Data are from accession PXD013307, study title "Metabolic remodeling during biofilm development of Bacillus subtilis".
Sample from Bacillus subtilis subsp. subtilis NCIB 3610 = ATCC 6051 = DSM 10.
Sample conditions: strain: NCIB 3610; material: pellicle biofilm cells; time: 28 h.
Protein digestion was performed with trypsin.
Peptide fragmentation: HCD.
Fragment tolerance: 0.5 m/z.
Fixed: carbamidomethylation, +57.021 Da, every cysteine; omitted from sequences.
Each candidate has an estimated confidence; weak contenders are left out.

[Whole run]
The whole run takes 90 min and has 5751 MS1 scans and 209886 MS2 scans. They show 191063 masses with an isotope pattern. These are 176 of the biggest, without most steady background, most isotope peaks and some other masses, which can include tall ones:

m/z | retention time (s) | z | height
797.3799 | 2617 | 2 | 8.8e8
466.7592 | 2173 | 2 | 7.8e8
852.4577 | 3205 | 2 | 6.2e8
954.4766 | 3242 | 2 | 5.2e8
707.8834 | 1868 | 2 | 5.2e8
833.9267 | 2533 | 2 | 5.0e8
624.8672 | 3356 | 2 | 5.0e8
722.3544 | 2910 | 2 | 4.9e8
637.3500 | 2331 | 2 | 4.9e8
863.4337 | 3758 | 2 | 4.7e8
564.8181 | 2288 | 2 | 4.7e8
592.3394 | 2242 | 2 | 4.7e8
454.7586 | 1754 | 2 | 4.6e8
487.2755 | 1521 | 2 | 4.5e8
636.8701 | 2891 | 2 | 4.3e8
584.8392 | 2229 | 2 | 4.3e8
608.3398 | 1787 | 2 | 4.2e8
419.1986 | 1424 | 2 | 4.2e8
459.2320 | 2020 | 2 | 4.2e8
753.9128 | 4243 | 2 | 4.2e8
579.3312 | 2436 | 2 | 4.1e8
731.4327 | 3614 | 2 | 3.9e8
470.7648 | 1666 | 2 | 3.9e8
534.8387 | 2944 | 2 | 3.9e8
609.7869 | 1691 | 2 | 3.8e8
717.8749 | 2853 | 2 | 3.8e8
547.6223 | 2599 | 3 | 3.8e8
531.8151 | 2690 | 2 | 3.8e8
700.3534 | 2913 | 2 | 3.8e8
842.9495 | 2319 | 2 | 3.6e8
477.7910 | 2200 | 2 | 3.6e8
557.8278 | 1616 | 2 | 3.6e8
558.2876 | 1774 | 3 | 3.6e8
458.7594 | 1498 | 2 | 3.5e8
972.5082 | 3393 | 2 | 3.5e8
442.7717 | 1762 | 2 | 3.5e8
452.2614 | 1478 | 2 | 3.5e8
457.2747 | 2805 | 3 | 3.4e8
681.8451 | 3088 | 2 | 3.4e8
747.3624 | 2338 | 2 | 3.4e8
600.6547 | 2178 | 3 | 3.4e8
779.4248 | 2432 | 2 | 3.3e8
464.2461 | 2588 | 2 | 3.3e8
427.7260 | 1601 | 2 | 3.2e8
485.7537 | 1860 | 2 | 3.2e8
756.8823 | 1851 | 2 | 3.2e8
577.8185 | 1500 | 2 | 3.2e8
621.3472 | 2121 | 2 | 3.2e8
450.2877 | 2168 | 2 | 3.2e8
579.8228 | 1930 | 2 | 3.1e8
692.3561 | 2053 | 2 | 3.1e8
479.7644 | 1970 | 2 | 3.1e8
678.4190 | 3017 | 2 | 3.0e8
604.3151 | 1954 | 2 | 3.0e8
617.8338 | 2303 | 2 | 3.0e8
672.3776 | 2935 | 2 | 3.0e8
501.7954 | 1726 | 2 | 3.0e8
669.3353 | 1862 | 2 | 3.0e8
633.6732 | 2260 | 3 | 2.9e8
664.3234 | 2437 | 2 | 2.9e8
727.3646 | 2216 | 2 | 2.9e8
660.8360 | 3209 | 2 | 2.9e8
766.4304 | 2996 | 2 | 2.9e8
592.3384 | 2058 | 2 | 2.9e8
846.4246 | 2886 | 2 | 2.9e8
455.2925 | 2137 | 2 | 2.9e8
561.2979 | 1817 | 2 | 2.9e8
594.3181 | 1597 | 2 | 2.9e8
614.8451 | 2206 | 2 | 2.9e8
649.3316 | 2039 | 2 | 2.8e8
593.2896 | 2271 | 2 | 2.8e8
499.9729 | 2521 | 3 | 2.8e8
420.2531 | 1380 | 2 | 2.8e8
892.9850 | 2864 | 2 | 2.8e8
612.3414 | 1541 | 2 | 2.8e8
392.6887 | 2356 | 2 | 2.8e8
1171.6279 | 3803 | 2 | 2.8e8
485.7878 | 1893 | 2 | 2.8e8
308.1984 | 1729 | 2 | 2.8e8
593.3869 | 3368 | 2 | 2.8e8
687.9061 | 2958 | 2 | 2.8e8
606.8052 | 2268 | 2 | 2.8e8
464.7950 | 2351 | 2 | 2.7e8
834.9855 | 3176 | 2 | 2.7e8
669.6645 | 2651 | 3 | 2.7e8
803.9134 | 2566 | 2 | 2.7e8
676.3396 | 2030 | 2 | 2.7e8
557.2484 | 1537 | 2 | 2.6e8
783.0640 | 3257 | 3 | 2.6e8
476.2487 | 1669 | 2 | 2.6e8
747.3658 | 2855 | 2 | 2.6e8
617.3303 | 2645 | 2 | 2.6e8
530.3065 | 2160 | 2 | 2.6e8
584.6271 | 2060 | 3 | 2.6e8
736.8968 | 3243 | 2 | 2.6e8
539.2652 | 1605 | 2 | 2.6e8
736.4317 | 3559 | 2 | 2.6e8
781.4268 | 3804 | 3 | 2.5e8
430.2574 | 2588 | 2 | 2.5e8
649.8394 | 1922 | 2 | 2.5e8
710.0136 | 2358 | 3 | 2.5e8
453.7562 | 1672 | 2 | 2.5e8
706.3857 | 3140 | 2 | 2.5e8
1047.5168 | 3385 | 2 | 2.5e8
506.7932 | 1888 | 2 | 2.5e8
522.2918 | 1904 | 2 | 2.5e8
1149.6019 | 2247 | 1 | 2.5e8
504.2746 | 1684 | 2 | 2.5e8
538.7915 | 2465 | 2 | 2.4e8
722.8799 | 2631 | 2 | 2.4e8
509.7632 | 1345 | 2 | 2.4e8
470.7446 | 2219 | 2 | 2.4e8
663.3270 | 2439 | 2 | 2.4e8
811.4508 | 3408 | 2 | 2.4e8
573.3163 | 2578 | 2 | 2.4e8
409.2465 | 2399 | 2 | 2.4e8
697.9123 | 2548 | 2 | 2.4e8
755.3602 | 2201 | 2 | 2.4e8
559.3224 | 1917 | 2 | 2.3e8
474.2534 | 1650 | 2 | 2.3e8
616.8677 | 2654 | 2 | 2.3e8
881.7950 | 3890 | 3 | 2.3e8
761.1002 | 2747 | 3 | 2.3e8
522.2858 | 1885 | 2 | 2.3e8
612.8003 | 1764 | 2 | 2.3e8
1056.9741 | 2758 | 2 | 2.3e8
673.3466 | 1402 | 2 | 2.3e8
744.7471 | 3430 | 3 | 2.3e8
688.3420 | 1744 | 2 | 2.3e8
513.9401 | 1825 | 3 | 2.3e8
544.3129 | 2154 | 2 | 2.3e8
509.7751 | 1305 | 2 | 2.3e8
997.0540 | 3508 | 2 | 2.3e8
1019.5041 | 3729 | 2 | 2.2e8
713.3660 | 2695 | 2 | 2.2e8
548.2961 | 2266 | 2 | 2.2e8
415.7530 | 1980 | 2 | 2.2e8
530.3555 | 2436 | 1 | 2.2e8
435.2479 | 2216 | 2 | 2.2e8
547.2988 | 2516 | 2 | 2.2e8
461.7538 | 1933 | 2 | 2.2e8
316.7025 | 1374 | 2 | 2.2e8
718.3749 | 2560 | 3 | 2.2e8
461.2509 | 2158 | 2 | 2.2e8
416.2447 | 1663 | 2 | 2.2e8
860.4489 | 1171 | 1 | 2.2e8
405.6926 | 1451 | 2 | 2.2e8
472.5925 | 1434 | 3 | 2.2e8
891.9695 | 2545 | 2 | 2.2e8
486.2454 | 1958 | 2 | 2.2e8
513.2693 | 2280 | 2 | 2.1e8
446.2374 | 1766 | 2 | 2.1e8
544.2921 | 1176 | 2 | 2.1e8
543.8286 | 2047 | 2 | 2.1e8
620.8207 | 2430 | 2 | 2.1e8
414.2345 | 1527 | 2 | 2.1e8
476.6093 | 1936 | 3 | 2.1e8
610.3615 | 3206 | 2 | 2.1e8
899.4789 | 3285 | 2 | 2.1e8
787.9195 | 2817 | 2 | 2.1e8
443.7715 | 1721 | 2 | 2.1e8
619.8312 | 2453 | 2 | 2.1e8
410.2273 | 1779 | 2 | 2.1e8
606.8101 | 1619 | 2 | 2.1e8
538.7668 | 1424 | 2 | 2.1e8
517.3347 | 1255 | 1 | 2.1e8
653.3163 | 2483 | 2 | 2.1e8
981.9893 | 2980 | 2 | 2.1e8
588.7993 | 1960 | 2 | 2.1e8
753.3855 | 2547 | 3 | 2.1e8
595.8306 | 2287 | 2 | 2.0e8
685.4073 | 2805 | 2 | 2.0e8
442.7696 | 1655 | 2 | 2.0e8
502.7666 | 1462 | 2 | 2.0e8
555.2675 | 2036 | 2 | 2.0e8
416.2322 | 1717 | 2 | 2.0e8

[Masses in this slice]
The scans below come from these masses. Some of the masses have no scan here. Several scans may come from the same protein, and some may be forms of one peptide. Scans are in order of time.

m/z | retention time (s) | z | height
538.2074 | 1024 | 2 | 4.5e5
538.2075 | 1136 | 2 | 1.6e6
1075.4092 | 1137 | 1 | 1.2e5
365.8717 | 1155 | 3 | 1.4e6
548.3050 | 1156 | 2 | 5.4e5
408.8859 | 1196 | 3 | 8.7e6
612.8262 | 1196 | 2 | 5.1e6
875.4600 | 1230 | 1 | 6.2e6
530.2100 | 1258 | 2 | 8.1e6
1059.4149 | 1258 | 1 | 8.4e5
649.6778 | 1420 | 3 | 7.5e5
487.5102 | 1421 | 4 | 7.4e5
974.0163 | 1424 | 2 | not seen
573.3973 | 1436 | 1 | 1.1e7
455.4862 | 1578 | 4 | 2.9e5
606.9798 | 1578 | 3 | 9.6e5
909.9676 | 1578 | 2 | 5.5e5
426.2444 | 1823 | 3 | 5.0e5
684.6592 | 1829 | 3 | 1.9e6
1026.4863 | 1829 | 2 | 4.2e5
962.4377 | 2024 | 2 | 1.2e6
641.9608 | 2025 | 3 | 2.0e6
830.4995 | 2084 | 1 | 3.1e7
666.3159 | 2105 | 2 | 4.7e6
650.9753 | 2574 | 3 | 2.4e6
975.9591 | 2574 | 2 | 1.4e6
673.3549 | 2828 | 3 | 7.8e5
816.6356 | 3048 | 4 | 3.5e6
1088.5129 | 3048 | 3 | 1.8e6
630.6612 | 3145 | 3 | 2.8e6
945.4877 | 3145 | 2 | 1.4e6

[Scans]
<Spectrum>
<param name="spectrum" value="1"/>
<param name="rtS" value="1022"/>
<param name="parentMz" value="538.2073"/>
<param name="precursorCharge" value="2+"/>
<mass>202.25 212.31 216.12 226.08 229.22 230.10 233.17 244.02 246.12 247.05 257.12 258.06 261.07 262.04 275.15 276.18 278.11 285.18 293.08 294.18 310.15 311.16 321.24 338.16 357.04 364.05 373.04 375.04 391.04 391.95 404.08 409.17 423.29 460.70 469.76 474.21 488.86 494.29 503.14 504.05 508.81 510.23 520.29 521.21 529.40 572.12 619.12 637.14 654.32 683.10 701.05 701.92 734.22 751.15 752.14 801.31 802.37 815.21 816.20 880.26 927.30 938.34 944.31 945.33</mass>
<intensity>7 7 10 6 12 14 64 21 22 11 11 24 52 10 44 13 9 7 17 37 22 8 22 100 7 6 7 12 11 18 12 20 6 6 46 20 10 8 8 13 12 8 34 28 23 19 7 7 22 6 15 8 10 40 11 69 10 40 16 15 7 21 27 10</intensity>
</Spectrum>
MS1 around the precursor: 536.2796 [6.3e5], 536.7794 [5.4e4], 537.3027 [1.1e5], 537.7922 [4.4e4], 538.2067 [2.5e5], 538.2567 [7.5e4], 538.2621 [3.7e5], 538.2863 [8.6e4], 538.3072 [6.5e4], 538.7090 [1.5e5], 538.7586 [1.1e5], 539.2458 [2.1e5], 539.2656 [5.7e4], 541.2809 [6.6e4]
Assigned peaks: 233.17: a2 | 261.07: b2 | 294.18: y2 | 357.04: b3-H2O | 375.04: b3 | 409.17: y3 | 504.05: b4 | 529.40: parent-H2O++ | 572.12: y4 | 683.10: y5-H2O | 815.21: y6 | 816.20: y6 M+1 | 927.30: y7-NH3 | 944.31: y7 | 945.33: y7 M+1
Interpretation: MENEYDM[+15.9949]K (confidence 99%)

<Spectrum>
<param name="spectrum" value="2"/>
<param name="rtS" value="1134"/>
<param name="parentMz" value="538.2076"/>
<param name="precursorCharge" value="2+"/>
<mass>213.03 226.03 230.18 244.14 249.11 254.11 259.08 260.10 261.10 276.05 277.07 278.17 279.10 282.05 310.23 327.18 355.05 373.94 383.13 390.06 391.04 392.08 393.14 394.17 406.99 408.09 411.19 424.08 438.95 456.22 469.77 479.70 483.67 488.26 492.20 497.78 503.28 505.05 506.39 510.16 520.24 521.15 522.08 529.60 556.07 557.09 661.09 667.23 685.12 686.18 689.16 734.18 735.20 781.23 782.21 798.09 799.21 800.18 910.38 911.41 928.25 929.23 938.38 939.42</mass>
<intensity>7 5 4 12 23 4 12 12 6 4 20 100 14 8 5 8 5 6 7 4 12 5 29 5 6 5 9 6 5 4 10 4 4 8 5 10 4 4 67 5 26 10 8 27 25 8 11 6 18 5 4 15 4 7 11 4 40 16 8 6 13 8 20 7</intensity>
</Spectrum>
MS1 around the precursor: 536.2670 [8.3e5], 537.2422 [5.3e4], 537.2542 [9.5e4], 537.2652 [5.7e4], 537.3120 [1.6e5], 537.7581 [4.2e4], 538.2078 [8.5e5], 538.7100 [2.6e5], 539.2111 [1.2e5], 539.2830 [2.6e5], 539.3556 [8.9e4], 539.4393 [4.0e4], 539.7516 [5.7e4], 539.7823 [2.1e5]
Assigned peaks: 249.11: a2 | 259.08: b2-H2O | 277.07: b2 | 278.17: y2 | 373.94: b3-NH3 | 391.04: b3 | 393.14: y3 | 394.17: y3 M+1 | 520.24: b4 | 521.15: b4 M+1 | 556.07: y4 | 557.09: y4 M+1 | 667.23: y5-H2O | 685.12: y5 | 686.18: y5 M+1 | 782.21: y6-NH3 | 798.09: b6 | 799.21: y6 | 800.18: y6 M+1 | 910.38: y7-H2O | 928.25: y7
Interpretation: M[+15.9949]ENEYDMK (confidence 99%)

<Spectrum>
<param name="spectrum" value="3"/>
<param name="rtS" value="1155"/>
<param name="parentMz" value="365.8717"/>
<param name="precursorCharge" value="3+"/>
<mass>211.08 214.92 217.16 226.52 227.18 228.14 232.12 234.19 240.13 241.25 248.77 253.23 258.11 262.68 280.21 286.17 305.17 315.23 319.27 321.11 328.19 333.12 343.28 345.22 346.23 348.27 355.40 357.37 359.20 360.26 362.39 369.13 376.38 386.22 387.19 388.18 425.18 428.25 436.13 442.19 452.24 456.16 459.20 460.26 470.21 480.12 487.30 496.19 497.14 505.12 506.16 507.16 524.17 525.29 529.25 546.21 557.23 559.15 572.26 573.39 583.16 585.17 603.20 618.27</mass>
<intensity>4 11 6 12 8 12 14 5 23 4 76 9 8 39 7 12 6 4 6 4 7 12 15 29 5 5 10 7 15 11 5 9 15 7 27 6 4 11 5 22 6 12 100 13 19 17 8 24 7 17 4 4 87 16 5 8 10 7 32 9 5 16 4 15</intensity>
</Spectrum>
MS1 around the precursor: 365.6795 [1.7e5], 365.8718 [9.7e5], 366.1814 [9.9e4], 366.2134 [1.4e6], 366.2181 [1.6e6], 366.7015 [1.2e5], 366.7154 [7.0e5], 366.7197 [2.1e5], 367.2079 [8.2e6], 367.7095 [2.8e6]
Assigned peaks: 232.12: y2 | 258.11: a2 | 262.68: b4++ | 286.17: b2 | 328.19: y3-NH3 | 345.22: y3 | 355.40: y6++ | 359.20: a3 | 369.13: b3-H2O | 376.38: b6++ | 387.19: b3 | 388.18: b3 M+1 | 459.20: y4 | 460.26: y4 M+1 | 470.21: y8++ | 524.17: b4 | 525.29: b4 M+1 | 572.26: y5 | 573.39: y5 M+1
Interpretation: RETHINLGR (confidence 99%)

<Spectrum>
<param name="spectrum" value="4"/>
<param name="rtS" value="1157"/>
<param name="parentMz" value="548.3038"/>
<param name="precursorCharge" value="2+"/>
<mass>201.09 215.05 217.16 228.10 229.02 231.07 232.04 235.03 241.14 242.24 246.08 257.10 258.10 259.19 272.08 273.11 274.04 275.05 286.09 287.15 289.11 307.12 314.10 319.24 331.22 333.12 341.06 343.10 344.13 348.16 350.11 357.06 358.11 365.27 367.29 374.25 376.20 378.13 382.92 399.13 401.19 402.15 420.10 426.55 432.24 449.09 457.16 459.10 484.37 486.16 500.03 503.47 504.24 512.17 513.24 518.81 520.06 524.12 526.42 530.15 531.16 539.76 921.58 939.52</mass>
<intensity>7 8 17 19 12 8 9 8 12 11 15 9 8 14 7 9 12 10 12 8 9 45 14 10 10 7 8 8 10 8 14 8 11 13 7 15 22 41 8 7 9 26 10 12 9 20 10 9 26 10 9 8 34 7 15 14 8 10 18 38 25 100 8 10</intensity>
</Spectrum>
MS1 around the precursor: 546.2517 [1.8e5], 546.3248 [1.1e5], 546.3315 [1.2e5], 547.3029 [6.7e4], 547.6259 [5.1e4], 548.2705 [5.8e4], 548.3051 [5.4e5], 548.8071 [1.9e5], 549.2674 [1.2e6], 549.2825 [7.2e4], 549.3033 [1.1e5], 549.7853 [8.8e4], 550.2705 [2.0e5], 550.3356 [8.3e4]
The same neutral mass as scan 3, at another charge and at about the same time. The peaks in common include scan 3's b2, b4, y2 and y4.
Assigned peaks: 215.05: y2-NH3 | 232.04: y2 | 286.09: b2 | 459.10: y4 | 524.12: b4 | 539.76: parent-H2O++ | 921.58: b8 | 939.52: y8
Interpretation: RETHINLGR (confidence 98%)

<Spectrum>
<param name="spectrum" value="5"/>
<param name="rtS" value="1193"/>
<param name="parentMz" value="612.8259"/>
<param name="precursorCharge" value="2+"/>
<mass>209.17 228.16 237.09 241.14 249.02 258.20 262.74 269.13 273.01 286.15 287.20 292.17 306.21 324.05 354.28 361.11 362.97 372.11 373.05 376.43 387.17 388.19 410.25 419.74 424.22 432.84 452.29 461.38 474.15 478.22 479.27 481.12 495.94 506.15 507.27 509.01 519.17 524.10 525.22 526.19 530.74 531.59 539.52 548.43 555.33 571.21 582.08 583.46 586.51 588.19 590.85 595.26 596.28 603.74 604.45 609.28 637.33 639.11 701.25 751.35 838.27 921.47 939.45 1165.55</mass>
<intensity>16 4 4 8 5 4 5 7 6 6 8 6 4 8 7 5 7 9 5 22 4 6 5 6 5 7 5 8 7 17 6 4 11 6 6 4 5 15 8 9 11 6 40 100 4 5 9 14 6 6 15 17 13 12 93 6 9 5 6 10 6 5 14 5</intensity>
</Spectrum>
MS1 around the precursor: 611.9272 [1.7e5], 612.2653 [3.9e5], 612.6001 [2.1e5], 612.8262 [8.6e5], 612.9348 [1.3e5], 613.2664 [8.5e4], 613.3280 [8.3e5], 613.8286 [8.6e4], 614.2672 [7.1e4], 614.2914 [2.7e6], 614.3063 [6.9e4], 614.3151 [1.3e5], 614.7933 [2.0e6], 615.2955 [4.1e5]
Relative to scan 3, this peptide measures about 129.04 Da heavier. Recurring here: scan 3's b3, b4 and b6++. Moved by the same mass, divided by the ion's charge: scan 3's y2 to 361.11 (y3 here), y3 to 474.15 (y4 here), y4 to 588.19 (y5 here), y5 to 701.25 (y6 here), y6++ to 419.74 (y7++ here).
Assigned peaks: 258.20: a2 | 269.13: b2-NH3 | 361.11: y3 | 376.43: b6++ | 387.17: b3 | 419.74: y7++ | 474.15: y4 | 506.15: b4-H2O | 524.10: b4 | 539.52: b9++ | 571.21: y5-NH3 | 588.19: y5 | 603.74: parent-H2O++ | 609.28: a5 | 637.33: b5 | 701.25: y6 | 751.35: b6 | 838.27: y7 | 939.45: y8
Interpretation: RETHINLGRE (confidence 99%)

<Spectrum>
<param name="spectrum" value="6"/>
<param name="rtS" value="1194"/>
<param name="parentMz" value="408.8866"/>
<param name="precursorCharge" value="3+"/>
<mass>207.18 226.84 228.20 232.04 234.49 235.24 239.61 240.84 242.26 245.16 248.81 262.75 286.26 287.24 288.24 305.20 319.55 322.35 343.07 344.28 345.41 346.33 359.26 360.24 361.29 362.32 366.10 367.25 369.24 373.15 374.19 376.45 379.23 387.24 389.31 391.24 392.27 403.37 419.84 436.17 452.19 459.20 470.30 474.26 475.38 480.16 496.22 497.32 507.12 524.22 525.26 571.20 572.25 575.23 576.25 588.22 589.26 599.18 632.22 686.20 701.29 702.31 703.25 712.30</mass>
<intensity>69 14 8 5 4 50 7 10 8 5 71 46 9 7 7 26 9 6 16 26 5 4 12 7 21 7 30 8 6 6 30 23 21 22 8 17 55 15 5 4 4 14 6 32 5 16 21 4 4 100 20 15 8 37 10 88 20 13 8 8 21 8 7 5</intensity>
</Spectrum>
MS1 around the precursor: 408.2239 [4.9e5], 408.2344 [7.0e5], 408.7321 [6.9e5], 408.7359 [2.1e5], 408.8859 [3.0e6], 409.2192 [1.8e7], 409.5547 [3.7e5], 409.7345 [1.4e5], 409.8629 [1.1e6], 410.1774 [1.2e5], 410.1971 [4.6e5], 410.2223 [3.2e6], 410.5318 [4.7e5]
Same neutral mass as scan 5, in a different charge state and at about the same time. The peaks in common include scan 5's b3, b4, b6++, y3, y4, y5, y6 and y7++.
Assigned peaks: 262.75: b4++ | 319.55: b5++ | 359.26: a3 | 361.29: y3 | 362.32: y3 M+1 | 369.24: b3-H2O | 376.45: b6++ | 387.24: b3 | 419.84: y7++ | 470.30: y8++ | 474.26: y4 | 475.38: y4 M+1 | 524.22: b4 | 525.26: b4 M+1 | 588.22: y5 | 589.26: y5 M+1 | 701.29: y6 | 702.31: y6 M+1
Interpretation: RETHINLGRE (confidence 99%)

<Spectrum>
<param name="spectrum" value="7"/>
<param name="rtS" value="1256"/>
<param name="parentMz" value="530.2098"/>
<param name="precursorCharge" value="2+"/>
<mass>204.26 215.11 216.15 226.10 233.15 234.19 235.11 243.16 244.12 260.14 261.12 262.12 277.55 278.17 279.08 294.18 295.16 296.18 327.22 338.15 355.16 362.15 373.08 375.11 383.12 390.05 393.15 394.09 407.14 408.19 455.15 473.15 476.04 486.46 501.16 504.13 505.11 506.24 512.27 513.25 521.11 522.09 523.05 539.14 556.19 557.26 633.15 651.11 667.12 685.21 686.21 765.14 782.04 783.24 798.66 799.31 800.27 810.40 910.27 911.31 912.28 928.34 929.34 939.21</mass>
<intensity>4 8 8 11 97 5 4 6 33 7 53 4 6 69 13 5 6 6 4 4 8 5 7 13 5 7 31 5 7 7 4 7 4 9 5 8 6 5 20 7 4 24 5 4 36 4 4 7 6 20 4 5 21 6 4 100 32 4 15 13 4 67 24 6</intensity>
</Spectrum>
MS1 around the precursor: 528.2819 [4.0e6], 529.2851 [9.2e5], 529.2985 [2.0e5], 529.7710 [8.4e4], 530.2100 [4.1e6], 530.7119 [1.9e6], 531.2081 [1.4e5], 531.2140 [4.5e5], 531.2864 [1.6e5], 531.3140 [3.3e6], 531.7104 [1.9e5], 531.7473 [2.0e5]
Compared with scan 1, this peptide measures about 16.00 Da lighter. Recurring here: that scan's b2, b3 and b4. Moved by the same mass: scan 1's y2 to 278.17, y3 to 393.15, y4 to 556.19, y6 to 799.31, y7 to 928.34.
Assigned peaks: 233.15: a2 | 243.16: b2-H2O | 260.14: y2-H2O | 261.12: b2 | 278.17: y2 | 375.11: b3 | 393.15: y3 | 394.09: y3 M+1 | 504.13: b4 | 556.19: y4 | 557.26: y4 M+1 | 667.12: b5 | 685.21: y5 | 686.21: y5 M+1 | 765.14: b6-NH3 | 799.31: y6 | 800.27: y6 M+1 | 910.27: y7-H2O | 928.34: y7 | 929.34: y7 M+1
Interpretation: MENEYDMK (confidence 99%)

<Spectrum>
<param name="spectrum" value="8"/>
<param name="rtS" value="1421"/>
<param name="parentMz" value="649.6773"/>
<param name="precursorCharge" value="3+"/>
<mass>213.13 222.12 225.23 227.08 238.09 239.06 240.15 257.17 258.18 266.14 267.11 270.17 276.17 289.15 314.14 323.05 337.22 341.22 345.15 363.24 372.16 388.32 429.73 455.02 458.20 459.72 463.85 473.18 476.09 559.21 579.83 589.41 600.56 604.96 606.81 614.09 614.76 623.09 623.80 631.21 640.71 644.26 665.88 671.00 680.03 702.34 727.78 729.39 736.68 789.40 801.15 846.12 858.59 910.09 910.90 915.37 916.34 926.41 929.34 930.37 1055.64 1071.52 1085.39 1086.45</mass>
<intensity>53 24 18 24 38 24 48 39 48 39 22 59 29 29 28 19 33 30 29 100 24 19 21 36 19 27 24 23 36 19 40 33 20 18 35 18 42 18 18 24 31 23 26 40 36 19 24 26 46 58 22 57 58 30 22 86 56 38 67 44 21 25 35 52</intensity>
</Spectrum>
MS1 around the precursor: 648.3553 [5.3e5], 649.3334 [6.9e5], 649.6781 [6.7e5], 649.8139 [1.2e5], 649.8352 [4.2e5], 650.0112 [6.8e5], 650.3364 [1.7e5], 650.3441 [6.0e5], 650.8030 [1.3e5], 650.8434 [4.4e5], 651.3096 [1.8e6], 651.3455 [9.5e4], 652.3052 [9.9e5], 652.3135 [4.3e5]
Assigned peaks: 257.17: b2 | 276.17: y2 | 341.22: b8+++ | 345.15: y3-H2O | 363.24: y3 | 458.20: y4-H2O | 463.85: y8++ | 473.18: b4 | 476.09: y4 | 579.83: b9++ | 589.41: y5 | 623.09: b10++ | 680.03: b11++ | 702.34: y6 | 729.39: b6 | 736.68: b12++ | 789.40: y7 | 846.12: y14++ | 910.09: y15++ | 926.41: y8 | 1055.64: y9
Interpretation: KKSEQQYEHSILISEK (confidence 99%)

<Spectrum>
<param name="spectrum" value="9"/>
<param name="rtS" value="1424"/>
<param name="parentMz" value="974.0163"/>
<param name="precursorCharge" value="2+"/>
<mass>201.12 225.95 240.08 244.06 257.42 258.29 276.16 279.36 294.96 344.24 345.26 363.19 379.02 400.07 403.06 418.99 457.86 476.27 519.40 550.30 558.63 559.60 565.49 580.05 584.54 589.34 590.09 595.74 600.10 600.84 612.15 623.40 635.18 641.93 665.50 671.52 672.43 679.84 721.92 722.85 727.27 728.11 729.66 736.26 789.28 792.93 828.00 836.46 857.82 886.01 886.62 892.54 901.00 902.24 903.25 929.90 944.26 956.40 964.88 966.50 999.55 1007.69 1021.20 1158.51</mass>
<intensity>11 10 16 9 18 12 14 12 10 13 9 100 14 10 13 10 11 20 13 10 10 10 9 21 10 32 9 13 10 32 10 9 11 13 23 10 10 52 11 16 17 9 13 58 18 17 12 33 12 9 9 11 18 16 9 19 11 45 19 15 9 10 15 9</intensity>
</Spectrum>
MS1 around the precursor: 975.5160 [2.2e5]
Same neutral mass as scan 8, at another charge and at about the same time. The peaks in common include scan 8's b11++, b12++, y2, y3, y4, y5 and y7.
Assigned peaks: 240.08: b2-NH3 | 276.16: y2 | 344.24: b3 | 363.19: y3 | 476.27: y4 | 589.34: y5 | 600.84: y10-H2O++ | 679.84: b11++ | 736.26: b12++ | 789.28: y7 | 836.46: b14++ | 892.54: b7 | 964.88: parent-H2O++ | 1158.51: b9
Interpretation: KKSEQQYEHSILISEK (confidence 99%)

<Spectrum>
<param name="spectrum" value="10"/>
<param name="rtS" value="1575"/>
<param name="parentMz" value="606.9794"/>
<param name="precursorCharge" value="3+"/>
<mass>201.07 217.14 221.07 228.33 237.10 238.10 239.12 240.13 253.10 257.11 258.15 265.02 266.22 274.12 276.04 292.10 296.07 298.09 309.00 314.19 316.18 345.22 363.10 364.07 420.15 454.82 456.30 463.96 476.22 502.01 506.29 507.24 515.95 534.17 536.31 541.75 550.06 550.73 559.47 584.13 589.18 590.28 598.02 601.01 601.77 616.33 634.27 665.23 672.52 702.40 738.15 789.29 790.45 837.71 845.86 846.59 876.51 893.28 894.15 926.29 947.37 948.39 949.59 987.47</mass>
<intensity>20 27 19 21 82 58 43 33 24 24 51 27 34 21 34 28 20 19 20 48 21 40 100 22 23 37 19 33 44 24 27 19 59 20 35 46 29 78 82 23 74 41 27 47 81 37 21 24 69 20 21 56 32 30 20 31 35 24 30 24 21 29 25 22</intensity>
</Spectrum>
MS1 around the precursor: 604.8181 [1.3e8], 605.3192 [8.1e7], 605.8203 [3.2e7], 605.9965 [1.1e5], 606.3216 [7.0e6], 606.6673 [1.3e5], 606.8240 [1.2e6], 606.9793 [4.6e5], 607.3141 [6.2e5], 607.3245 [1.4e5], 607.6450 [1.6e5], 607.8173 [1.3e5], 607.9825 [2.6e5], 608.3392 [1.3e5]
Against scan 8, the neutral mass is about 128.09 Da lighter. The peaks in common include that scan's y3, y4, y5, y6, y7, y8, y8++ and y14++. Moved by the same mass, divided by the ion's charge: that scan's b4 to 345.22 (b3 here), b9++ to 515.95 (b8++ here), b10++ to 559.47 (b9++ here), b12++ to 672.52 (b11++ here).
Assigned peaks: 237.10: b4++ | 276.04: y2 | 345.22: b3 | 363.10: y3 | 364.07: y3 M+1 | 463.96: y8++ | 476.22: y4 | 515.95: b8++ | 559.47: b9++ | 584.13: b5-NH3 | 589.18: y5 | 672.52: b11++ | 702.40: y6 | 738.15: y12++ | 789.29: y7 | 790.45: y7 M+1 | 845.86: y14++ | 893.28: b7 | 926.29: y8
Interpretation: KSEQQYEHSILISEK (confidence 99%)

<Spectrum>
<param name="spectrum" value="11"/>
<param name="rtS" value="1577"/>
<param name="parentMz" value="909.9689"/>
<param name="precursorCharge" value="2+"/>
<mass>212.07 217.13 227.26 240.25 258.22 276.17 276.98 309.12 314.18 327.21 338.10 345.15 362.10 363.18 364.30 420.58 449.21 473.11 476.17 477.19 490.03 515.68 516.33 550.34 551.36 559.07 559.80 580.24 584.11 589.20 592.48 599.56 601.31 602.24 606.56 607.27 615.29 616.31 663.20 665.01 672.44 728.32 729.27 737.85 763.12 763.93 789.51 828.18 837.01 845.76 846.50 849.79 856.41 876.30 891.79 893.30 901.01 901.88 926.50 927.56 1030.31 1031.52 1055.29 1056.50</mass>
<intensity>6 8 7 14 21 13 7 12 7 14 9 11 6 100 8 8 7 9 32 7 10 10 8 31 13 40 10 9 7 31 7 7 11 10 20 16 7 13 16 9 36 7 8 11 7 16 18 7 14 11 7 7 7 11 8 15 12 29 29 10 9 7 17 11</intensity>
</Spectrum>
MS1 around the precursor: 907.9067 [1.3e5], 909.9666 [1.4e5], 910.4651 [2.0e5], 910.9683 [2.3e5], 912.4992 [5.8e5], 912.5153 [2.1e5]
The same neutral mass as scan 10, in a different charge state and at about the same time. The peaks in common include scan 10's y2, y3, y4, y5, y7, y8, y12++ and y14++.
Assigned peaks: 276.17: y2 | 327.21: b3-H2O | 345.15: b3 | 363.18: y3 | 364.30: y3 M+1 | 473.11: b4 | 476.17: y4 | 477.19: y4 M+1 | 550.34: b9-H2O++ | 559.07: b9++ | 584.11: b5-NH3 | 589.20: y5 | 601.31: b5 | 672.44: b11++ | 737.85: y12++ | 789.51: y7 | 837.01: b14++ or y14-H2O++ | 845.76: y14++ | 876.30: b7-NH3 | 893.30: b7 | 901.01: parent-H2O++ | 926.50: y8 | 927.56: y8 M+1 | 1030.31: b8 | 1055.29: y9
Interpretation: KSEQQYEHSILISEK (confidence 99%)

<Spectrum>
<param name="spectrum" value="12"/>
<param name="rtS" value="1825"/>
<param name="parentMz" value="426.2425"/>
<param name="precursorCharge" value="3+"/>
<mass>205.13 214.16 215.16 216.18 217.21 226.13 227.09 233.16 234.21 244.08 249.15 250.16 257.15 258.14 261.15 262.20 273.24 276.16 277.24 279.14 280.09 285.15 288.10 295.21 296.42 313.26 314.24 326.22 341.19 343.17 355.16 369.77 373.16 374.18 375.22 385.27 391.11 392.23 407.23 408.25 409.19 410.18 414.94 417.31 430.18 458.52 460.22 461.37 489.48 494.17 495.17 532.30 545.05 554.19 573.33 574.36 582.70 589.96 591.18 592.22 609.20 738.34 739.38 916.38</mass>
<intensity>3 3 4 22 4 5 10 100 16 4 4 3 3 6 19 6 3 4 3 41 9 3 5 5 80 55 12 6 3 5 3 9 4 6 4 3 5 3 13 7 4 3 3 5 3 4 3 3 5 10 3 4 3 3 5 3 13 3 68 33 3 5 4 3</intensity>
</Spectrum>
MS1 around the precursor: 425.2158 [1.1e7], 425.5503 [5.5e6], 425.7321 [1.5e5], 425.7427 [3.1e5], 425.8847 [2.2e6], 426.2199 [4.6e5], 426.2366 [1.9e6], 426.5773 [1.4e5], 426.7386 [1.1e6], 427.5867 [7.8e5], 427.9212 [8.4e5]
Assigned peaks: none
Interpretation: no reliable match

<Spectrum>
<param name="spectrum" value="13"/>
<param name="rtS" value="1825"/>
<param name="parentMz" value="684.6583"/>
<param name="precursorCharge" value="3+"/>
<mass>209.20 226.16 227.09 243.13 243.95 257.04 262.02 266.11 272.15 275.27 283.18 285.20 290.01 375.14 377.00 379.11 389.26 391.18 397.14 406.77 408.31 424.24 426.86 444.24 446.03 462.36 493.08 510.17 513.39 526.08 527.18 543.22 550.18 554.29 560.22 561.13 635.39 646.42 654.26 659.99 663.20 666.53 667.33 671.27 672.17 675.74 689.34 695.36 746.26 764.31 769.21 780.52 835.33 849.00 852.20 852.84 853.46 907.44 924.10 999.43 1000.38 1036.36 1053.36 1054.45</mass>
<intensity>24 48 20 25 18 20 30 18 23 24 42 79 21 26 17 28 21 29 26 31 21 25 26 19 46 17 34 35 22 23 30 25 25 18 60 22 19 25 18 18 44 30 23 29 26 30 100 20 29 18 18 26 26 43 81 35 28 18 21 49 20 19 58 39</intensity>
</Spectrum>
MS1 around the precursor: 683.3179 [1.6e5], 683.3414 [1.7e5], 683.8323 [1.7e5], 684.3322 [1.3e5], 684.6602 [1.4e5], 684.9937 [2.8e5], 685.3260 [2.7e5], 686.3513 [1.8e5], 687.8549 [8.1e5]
Assigned peaks: 257.04: a3 or y2-H2O | 275.27: y2 | 285.20: b3 | 377.00: y9+++ | 389.26: y3 | 426.86: y7++ | 446.03: y4 | 493.08: b5 | 527.18: b10++ | 543.22: y5-NH3 | 550.18: b6 | 560.22: y5 | 561.13: y5 M+1 | 663.20: b7 | 671.27: y6-H2O | 689.34: y6 | 695.36: y11++ | 746.26: b8-H2O | 764.31: b8 | 780.52: y13++ | 835.33: y7-NH3 | 849.00: y14++ | 852.20: y7 | 999.43: y8 | 1000.38: y8 M+1 | 1053.36: b10 | 1054.45: b10 M+1
Interpretation: NGLAHGLTCEFYENGNKK (confidence 99%)

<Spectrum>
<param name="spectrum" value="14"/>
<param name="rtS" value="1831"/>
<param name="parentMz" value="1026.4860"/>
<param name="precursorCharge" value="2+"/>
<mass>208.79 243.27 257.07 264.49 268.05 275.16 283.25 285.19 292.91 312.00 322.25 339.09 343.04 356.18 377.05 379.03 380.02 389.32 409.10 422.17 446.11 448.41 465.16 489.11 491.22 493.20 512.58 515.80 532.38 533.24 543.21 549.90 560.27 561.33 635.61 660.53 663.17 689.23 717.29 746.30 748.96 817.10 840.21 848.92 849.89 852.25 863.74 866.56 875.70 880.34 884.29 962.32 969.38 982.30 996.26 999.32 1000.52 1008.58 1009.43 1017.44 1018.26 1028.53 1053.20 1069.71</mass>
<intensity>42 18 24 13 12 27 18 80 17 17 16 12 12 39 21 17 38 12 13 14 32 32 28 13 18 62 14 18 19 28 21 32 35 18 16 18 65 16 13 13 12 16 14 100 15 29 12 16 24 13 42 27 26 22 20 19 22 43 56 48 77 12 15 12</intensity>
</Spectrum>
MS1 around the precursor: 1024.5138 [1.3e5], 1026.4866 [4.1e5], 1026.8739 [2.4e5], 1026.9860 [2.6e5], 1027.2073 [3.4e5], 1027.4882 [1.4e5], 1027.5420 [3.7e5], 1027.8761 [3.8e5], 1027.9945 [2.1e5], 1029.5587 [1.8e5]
Same neutral mass as scan 13, in a different charge state and at about the same time. The peaks in common include scan 13's y2, y3, y4, y5, y6, y7, y8 and y14++.
Assigned peaks: 257.07: a3 or y2-H2O | 268.05: b3-NH3 | 275.16: y2 | 285.19: b3 | 339.09: b4-NH3 | 356.18: b4 | 389.32: y3 | 446.11: y4 | 465.16: a5 | 493.20: b5 | 533.24: b6-NH3 | 543.21: y5-NH3 | 560.27: y5 | 663.17: b7 | 689.23: y6 | 746.30: b8-H2O | 848.92: y14++ | 852.25: y7 | 884.29: y15++ | 969.38: y17++ | 999.32: y8 | 1017.44: parent-H2O++ | 1018.26: parent-NH3++
Interpretation: NGLAHGLTCEFYENGNKK (confidence 99%)

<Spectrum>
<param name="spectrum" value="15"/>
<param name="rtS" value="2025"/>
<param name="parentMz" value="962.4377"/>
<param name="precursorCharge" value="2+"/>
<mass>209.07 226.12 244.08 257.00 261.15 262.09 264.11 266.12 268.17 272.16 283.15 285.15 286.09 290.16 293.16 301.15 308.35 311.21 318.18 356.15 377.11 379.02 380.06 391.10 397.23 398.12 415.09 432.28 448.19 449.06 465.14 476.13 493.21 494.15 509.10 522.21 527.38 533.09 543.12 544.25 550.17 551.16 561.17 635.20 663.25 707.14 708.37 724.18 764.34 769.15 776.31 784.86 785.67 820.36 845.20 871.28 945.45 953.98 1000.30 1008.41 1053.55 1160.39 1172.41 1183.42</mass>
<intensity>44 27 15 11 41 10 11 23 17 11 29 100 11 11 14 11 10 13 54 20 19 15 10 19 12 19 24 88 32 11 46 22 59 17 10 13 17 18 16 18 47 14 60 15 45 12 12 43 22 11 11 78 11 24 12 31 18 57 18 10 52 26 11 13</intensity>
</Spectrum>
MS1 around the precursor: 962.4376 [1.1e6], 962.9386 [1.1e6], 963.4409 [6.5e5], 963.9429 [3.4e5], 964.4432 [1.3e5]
Against scan 13, the neutral mass is about 128.09 Da lighter. Recurring here: scan 13's b3, b5, b6, b7, b8, b10 and b10++. Shifted by that mass: that scan's y3 to 261.15 (y2 here), y4 to 318.18 (y3 here), y5 to 432.28 (y4 here), y6 to 561.17 (y5 here), y7 to 724.18 (y6 here).
Assigned peaks: 244.08: y2-NH3 | 261.15: y2 | 268.17: b3-NH3 | 285.15: b3 | 318.18: y3 | 356.15: b4 | 432.28: y4 | 476.13: b5-NH3 | 493.21: b5 | 494.15: b5 M+1 | 522.21: a6 | 527.38: b10++ | 550.17: b6 | 551.16: b6 M+1 | 561.17: y5 | 663.25: b7 | 724.18: y6 | 764.34: b8 | 784.86: y13++ | 820.36: y14++ | 871.28: y7 | 1000.30: y8 | 1053.55: b10 | 1160.39: y9 | 1183.42: b11-NH3
Interpretation: NGLAHGLTCEFYENGNK (confidence 99%)

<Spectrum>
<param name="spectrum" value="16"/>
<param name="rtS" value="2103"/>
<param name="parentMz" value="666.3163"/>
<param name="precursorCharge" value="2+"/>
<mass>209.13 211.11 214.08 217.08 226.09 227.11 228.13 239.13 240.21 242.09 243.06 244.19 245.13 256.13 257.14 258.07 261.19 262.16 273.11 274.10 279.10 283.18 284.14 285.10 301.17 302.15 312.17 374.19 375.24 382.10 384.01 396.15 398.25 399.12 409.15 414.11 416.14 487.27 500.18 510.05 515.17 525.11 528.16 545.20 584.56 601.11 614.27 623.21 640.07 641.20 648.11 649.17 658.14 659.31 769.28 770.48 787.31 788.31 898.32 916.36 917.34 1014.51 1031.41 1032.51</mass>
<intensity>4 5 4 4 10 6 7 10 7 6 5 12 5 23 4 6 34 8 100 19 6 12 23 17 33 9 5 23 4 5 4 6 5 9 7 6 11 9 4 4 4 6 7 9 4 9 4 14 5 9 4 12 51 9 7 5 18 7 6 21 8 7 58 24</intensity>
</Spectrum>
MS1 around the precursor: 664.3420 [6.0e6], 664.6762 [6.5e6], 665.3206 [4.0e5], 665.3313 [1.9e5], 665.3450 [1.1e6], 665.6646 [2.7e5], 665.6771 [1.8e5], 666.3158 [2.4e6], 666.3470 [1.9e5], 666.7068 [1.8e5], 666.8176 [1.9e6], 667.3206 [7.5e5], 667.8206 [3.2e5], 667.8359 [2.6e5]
Assigned peaks: 244.19: y2-NH3 | 261.19: y2 | 273.11: a2 | 283.18: b2-H2O | 284.14: b2-NH3 | 301.17: b2 or y5++ | 374.19: y3 | 375.24: y3 M+1 | 399.12: b3-NH3 | 416.14: b3 | 487.27: y4 | 528.16: b4-NH3 | 545.20: b4 | 601.11: y5 | 641.20: y6-NH3 | 658.14: y6 | 659.31: y6 M+1 | 769.28: y7-H2O | 787.31: y7 | 788.31: y7 M+1 | 898.32: y8-H2O | 916.36: y8 | 917.34: y8 M+1 | 1031.41: y9 | 1032.51: y9 M+1
Interpretation: NWDEEGNLLNK (confidence 99%)

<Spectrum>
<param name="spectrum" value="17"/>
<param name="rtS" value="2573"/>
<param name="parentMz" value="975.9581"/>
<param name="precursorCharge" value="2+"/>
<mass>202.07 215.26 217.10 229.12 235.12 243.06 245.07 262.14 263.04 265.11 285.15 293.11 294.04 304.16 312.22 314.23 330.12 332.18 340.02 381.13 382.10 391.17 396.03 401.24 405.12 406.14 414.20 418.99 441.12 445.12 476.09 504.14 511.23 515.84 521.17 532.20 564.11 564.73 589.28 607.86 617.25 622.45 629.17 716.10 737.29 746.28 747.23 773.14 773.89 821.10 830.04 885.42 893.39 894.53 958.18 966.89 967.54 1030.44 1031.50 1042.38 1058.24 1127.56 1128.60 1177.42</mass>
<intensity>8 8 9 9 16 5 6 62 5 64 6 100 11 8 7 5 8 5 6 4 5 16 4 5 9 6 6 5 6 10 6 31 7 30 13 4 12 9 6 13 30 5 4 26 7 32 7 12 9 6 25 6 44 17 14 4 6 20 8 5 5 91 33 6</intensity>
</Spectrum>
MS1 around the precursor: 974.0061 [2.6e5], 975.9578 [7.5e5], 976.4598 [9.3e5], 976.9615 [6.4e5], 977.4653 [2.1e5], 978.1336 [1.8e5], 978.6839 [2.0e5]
Assigned peaks: 245.07: y2-NH3 | 262.14: y2 | 265.11: a2 | 293.11: b2 | 391.17: y3 | 406.14: b3 | 504.14: y4 | 515.84: y8++ | 521.17: b4 | 564.11: y9++ | 607.86: y10++ | 617.25: y5 | 716.10: y12++ | 737.29: b6 | 746.28: y6 | 747.23: y6 M+1 | 830.04: y14++ | 893.39: y7 | 966.89: parent-H2O++ | 1030.44: y8 | 1031.50: y8 M+1 | 1058.24: b9 | 1127.56: y9 | 1128.60: y9 M+1 | 1177.42: a10
Interpretation: YEIDTDSPHFEILESR (confidence 99%)

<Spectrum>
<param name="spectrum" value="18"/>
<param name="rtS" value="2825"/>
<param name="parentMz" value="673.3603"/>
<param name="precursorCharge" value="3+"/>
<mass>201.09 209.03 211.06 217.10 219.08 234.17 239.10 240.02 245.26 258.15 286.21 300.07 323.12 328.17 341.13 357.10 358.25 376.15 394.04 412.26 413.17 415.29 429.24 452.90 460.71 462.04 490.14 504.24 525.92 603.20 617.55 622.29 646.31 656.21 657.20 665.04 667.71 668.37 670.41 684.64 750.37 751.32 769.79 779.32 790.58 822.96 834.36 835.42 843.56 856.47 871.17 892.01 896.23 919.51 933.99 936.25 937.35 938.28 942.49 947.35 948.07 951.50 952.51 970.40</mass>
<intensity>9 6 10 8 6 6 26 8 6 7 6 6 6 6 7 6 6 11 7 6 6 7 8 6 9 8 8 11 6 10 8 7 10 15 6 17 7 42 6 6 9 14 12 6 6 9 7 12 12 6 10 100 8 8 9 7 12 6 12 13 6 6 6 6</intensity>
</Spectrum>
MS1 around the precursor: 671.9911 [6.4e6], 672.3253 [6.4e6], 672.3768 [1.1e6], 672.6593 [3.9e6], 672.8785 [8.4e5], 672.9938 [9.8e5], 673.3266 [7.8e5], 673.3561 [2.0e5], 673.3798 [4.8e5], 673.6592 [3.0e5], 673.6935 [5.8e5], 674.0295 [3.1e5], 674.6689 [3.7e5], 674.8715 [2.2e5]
Assigned peaks: 462.04: b4 | 603.20: y5 | 656.21: b6 | 657.20: b6 M+1 | 750.37: y6 | 751.32: b7-H2O | 769.79: y13-H2O++ | 835.42: y14++ | 856.47: b8
Interpretation: YGQLHGISIIWFENGRK (confidence 99%)

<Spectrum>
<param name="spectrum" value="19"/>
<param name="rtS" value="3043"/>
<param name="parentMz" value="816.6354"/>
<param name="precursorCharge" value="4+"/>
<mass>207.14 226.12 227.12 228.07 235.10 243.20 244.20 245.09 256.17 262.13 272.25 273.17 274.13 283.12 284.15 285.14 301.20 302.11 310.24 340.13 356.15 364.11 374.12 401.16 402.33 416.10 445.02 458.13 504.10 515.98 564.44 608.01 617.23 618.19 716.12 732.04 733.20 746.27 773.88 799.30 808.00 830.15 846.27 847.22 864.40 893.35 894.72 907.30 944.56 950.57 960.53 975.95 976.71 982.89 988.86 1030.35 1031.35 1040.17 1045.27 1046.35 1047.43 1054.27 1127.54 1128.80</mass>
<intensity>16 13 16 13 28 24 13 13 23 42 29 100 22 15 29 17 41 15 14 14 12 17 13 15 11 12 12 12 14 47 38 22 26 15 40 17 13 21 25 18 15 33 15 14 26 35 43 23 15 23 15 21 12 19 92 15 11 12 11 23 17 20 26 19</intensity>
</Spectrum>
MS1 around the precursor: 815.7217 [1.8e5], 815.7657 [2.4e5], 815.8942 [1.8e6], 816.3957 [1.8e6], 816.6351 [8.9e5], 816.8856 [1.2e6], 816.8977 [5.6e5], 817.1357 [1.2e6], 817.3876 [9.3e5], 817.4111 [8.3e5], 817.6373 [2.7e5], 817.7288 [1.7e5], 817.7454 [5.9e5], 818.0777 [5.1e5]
Relative to scan 17, the neutral mass is about 1312.61 Da heavier. Recurring here: that scan's y5, y6, y7, y8, y9, y9++, y12++ and y14++.
Assigned peaks: 245.09: y2-NH3 | 262.13: y2 | 273.17: a2 or b4++ | 283.12: b2-H2O | 301.20: b2 | 374.12: y3-NH3 or y6++ | 416.10: b3 | 504.10: y4 | 515.98: y13+++ or y8++ | 564.44: y9++ | 617.23: y5 | 716.12: y12++ | 746.27: y6 | 830.15: y14++ | 893.35: y7 | 894.72: y15++ | 907.30: y23+++ | 975.95: y16++ | 988.86: y25+++ | 1030.35: y8 | 1031.35: y8 M+1 | 1040.17: y17++ | 1127.54: y9
Interpretation: NWDEEGNLLNKYEIDTDSPHFEILESR (confidence 99%)

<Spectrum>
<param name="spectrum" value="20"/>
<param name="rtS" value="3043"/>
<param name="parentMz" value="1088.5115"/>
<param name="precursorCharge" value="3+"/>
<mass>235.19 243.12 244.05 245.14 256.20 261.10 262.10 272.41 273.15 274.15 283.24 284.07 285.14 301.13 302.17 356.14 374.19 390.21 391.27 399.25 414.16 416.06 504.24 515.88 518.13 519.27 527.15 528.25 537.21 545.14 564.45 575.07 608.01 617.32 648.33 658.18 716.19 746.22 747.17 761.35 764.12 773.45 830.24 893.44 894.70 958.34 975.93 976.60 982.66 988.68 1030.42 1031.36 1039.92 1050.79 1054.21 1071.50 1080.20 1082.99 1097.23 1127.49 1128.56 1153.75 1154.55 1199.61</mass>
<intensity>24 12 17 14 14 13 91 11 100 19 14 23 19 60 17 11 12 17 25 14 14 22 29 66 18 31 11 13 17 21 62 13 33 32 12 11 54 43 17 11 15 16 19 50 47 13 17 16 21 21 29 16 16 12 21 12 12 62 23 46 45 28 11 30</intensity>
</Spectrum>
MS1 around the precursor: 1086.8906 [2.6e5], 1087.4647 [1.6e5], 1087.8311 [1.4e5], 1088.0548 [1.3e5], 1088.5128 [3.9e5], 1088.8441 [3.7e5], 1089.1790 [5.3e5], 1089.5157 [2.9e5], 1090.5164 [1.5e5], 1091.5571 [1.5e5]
Same neutral mass as scan 19, at another charge and at about the same time. Shared peaks include that scan's y7, y8, y9, y9++, y15++, y16++, y17++ and y25+++.
Assigned peaks: 244.05: y2-H2O | 262.10: y2 | 273.15: a2 | 284.07: b2-NH3 | 301.13: b2 | 391.27: y3 | 416.06: b3 | 504.24: y4 | 515.88: y8++ or y13+++ | 527.15: b4-H2O | 545.14: b4 | 564.45: y9++ | 608.01: y10++ | 617.32: y5 | 746.22: y6 | 747.17: y6 M+1 | 773.45: y13++ | 893.44: y7 | 894.70: y15++ | 958.34: b8 | 975.93: y16++ | 988.68: y25+++ | 1030.42: y8 | 1031.36: y8 M+1 | 1039.92: y17++ | 1050.79: y26+++ | 1071.50: b9 | 1097.23: y18++ | 1127.49: y9 | 1153.75: y19++
Interpretation: NWDEEGNLLNKYEIDTDSPHFEILESR (confidence 99%)

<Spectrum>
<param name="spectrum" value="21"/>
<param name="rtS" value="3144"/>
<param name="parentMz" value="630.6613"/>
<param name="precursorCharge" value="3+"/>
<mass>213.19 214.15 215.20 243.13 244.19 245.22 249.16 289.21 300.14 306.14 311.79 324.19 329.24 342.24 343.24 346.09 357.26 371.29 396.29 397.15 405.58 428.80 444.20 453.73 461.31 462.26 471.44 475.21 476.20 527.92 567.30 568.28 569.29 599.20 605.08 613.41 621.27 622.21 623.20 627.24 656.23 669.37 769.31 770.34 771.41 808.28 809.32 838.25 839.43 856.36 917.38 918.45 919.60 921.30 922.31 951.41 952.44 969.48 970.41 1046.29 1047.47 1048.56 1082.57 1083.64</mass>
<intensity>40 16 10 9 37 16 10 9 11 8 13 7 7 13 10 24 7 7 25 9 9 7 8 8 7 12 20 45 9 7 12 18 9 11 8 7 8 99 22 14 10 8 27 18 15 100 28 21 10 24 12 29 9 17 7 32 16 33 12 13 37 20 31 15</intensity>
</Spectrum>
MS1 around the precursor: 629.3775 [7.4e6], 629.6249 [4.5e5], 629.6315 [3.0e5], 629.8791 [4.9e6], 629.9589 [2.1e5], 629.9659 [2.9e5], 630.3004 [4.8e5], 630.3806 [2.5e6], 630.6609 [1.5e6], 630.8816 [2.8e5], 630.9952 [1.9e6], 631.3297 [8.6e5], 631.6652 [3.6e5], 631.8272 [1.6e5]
Against scan 18, this peptide measures about 128.10 Da lighter. Shared peaks include that scan's b4, b6 and b8. Moved by the same mass: that scan's y5 to 475.21 (y4 here), y6 to 622.21 (y5 here).
Assigned peaks: 300.14: b5++ | 311.79: y5++ | 346.09: y3 | 428.80: b8++ | 444.20: b4-H2O | 461.31: y7++ | 462.26: b4 | 475.21: y4 | 476.20: y4 M+1 | 599.20: b5 | 622.21: y5 | 623.20: y5 M+1 | 656.23: b6 | 769.31: b7 | 770.34: b7 M+1 | 808.28: y6 | 809.32: y6 M+1 | 856.36: b8 | 921.30: y7 | 922.31: y7 M+1 | 951.41: b9-H2O | 952.44: b9-H2O M+1 | 969.48: b9 | 970.41: b9 M+1 | 1082.57: b10 | 1083.64: b10 M+1
Interpretation: YGQLHGISIIWFENGR (confidence 99%)

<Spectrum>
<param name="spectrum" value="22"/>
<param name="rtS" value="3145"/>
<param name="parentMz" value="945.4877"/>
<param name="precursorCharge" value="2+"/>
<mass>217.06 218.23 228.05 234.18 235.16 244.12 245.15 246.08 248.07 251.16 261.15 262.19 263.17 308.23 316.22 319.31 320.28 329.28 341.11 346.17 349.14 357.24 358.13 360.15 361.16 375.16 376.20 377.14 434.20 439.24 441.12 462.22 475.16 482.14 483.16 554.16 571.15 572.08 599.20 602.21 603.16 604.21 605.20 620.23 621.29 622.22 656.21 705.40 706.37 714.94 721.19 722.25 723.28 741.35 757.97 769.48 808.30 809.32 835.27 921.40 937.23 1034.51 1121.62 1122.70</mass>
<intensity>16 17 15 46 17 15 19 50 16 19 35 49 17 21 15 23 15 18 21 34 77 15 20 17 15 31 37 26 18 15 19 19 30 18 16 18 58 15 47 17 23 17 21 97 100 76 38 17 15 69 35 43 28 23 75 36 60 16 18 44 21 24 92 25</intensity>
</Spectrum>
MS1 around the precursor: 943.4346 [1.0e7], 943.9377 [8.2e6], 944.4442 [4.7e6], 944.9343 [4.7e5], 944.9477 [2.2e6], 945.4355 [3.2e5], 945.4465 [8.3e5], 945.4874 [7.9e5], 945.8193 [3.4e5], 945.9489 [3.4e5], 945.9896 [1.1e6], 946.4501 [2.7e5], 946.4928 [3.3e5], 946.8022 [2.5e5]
Same neutral mass as scan 21, in a different charge state and at about the same time. Shared peaks include that scan's b4, b5, b6, b7, y3, y4, y6 and y7.
Assigned peaks: 346.17: y3 | 349.14: b3 | 434.20: a4 | 462.22: b4 | 475.16: y4 | 599.20: b5 | 605.20: y5-NH3 | 656.21: b6 | 714.94: y12++ | 741.35: a7 | 769.48: b7 | 808.30: y6 | 809.32: y6 M+1 | 921.40: y7 | 1034.51: y8 | 1121.62: y9 | 1122.70: y9 M+1
Interpretation: YGQLHGISIIWFENGR (confidence 99%)

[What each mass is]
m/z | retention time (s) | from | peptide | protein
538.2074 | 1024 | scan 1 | MENEYDM[+15.9949]K | ywqK
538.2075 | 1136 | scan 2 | M[+15.9949]ENEYDMK | ywqK
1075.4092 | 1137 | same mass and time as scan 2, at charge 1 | M[+15.9949]ENEYDMK | ywqK
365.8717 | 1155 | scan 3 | RETHINLGR | ywqK
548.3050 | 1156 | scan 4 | RETHINLGR | ywqK
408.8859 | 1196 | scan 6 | RETHINLGRE | ywqK
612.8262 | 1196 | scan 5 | RETHINLGRE | ywqK
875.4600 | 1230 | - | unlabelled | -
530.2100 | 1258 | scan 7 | MENEYDMK | ywqK
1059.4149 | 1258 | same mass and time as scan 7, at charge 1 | MENEYDMK | ywqK
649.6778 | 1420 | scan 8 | KKSEQQYEHSILISEK | ywqK
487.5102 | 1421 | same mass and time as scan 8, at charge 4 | KKSEQQYEHSILISEK | ywqK
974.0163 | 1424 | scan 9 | KKSEQQYEHSILISEK | ywqK
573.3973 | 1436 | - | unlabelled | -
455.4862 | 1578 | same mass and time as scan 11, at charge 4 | KSEQQYEHSILISEK | ywqK
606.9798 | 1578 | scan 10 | KSEQQYEHSILISEK | ywqK
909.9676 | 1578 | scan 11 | KSEQQYEHSILISEK | ywqK
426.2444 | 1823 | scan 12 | unlabelled | -
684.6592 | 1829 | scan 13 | NGLAHGLTCEFYENGNKK | ywqK
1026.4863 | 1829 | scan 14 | NGLAHGLTCEFYENGNKK | ywqK
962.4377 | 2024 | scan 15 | NGLAHGLTCEFYENGNK | ywqK
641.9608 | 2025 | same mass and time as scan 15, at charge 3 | NGLAHGLTCEFYENGNK | ywqK
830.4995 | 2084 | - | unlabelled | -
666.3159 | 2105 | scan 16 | NWDEEGNLLNK | ywqK
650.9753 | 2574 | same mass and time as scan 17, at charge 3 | YEIDTDSPHFEILESR | ywqK
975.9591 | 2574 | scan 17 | YEIDTDSPHFEILESR | ywqK
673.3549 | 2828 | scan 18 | YGQLHGISIIWFENGRK | ywqK
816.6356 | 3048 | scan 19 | NWDEEGNLLNKYEIDTDSPHFEILESR | ywqK
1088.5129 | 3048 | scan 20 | NWDEEGNLLNKYEIDTDSPHFEILESR | ywqK
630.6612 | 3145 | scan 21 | YGQLHGISIIWFENGR | ywqK
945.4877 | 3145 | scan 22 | YGQLHGISIIWFENGR | ywqK

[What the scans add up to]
- Scans 1, 2, 3, 4, 5, 6, 7, 8, 9, 10, 11, 13, 14, 15, 16, 17, 18, 19, 20, 21 and 22: 12 peptides of Immunity protein YwqK (ywqK, P96723). These scans cover residues 1-8, 62-79 and 86-154 of its 154 residues.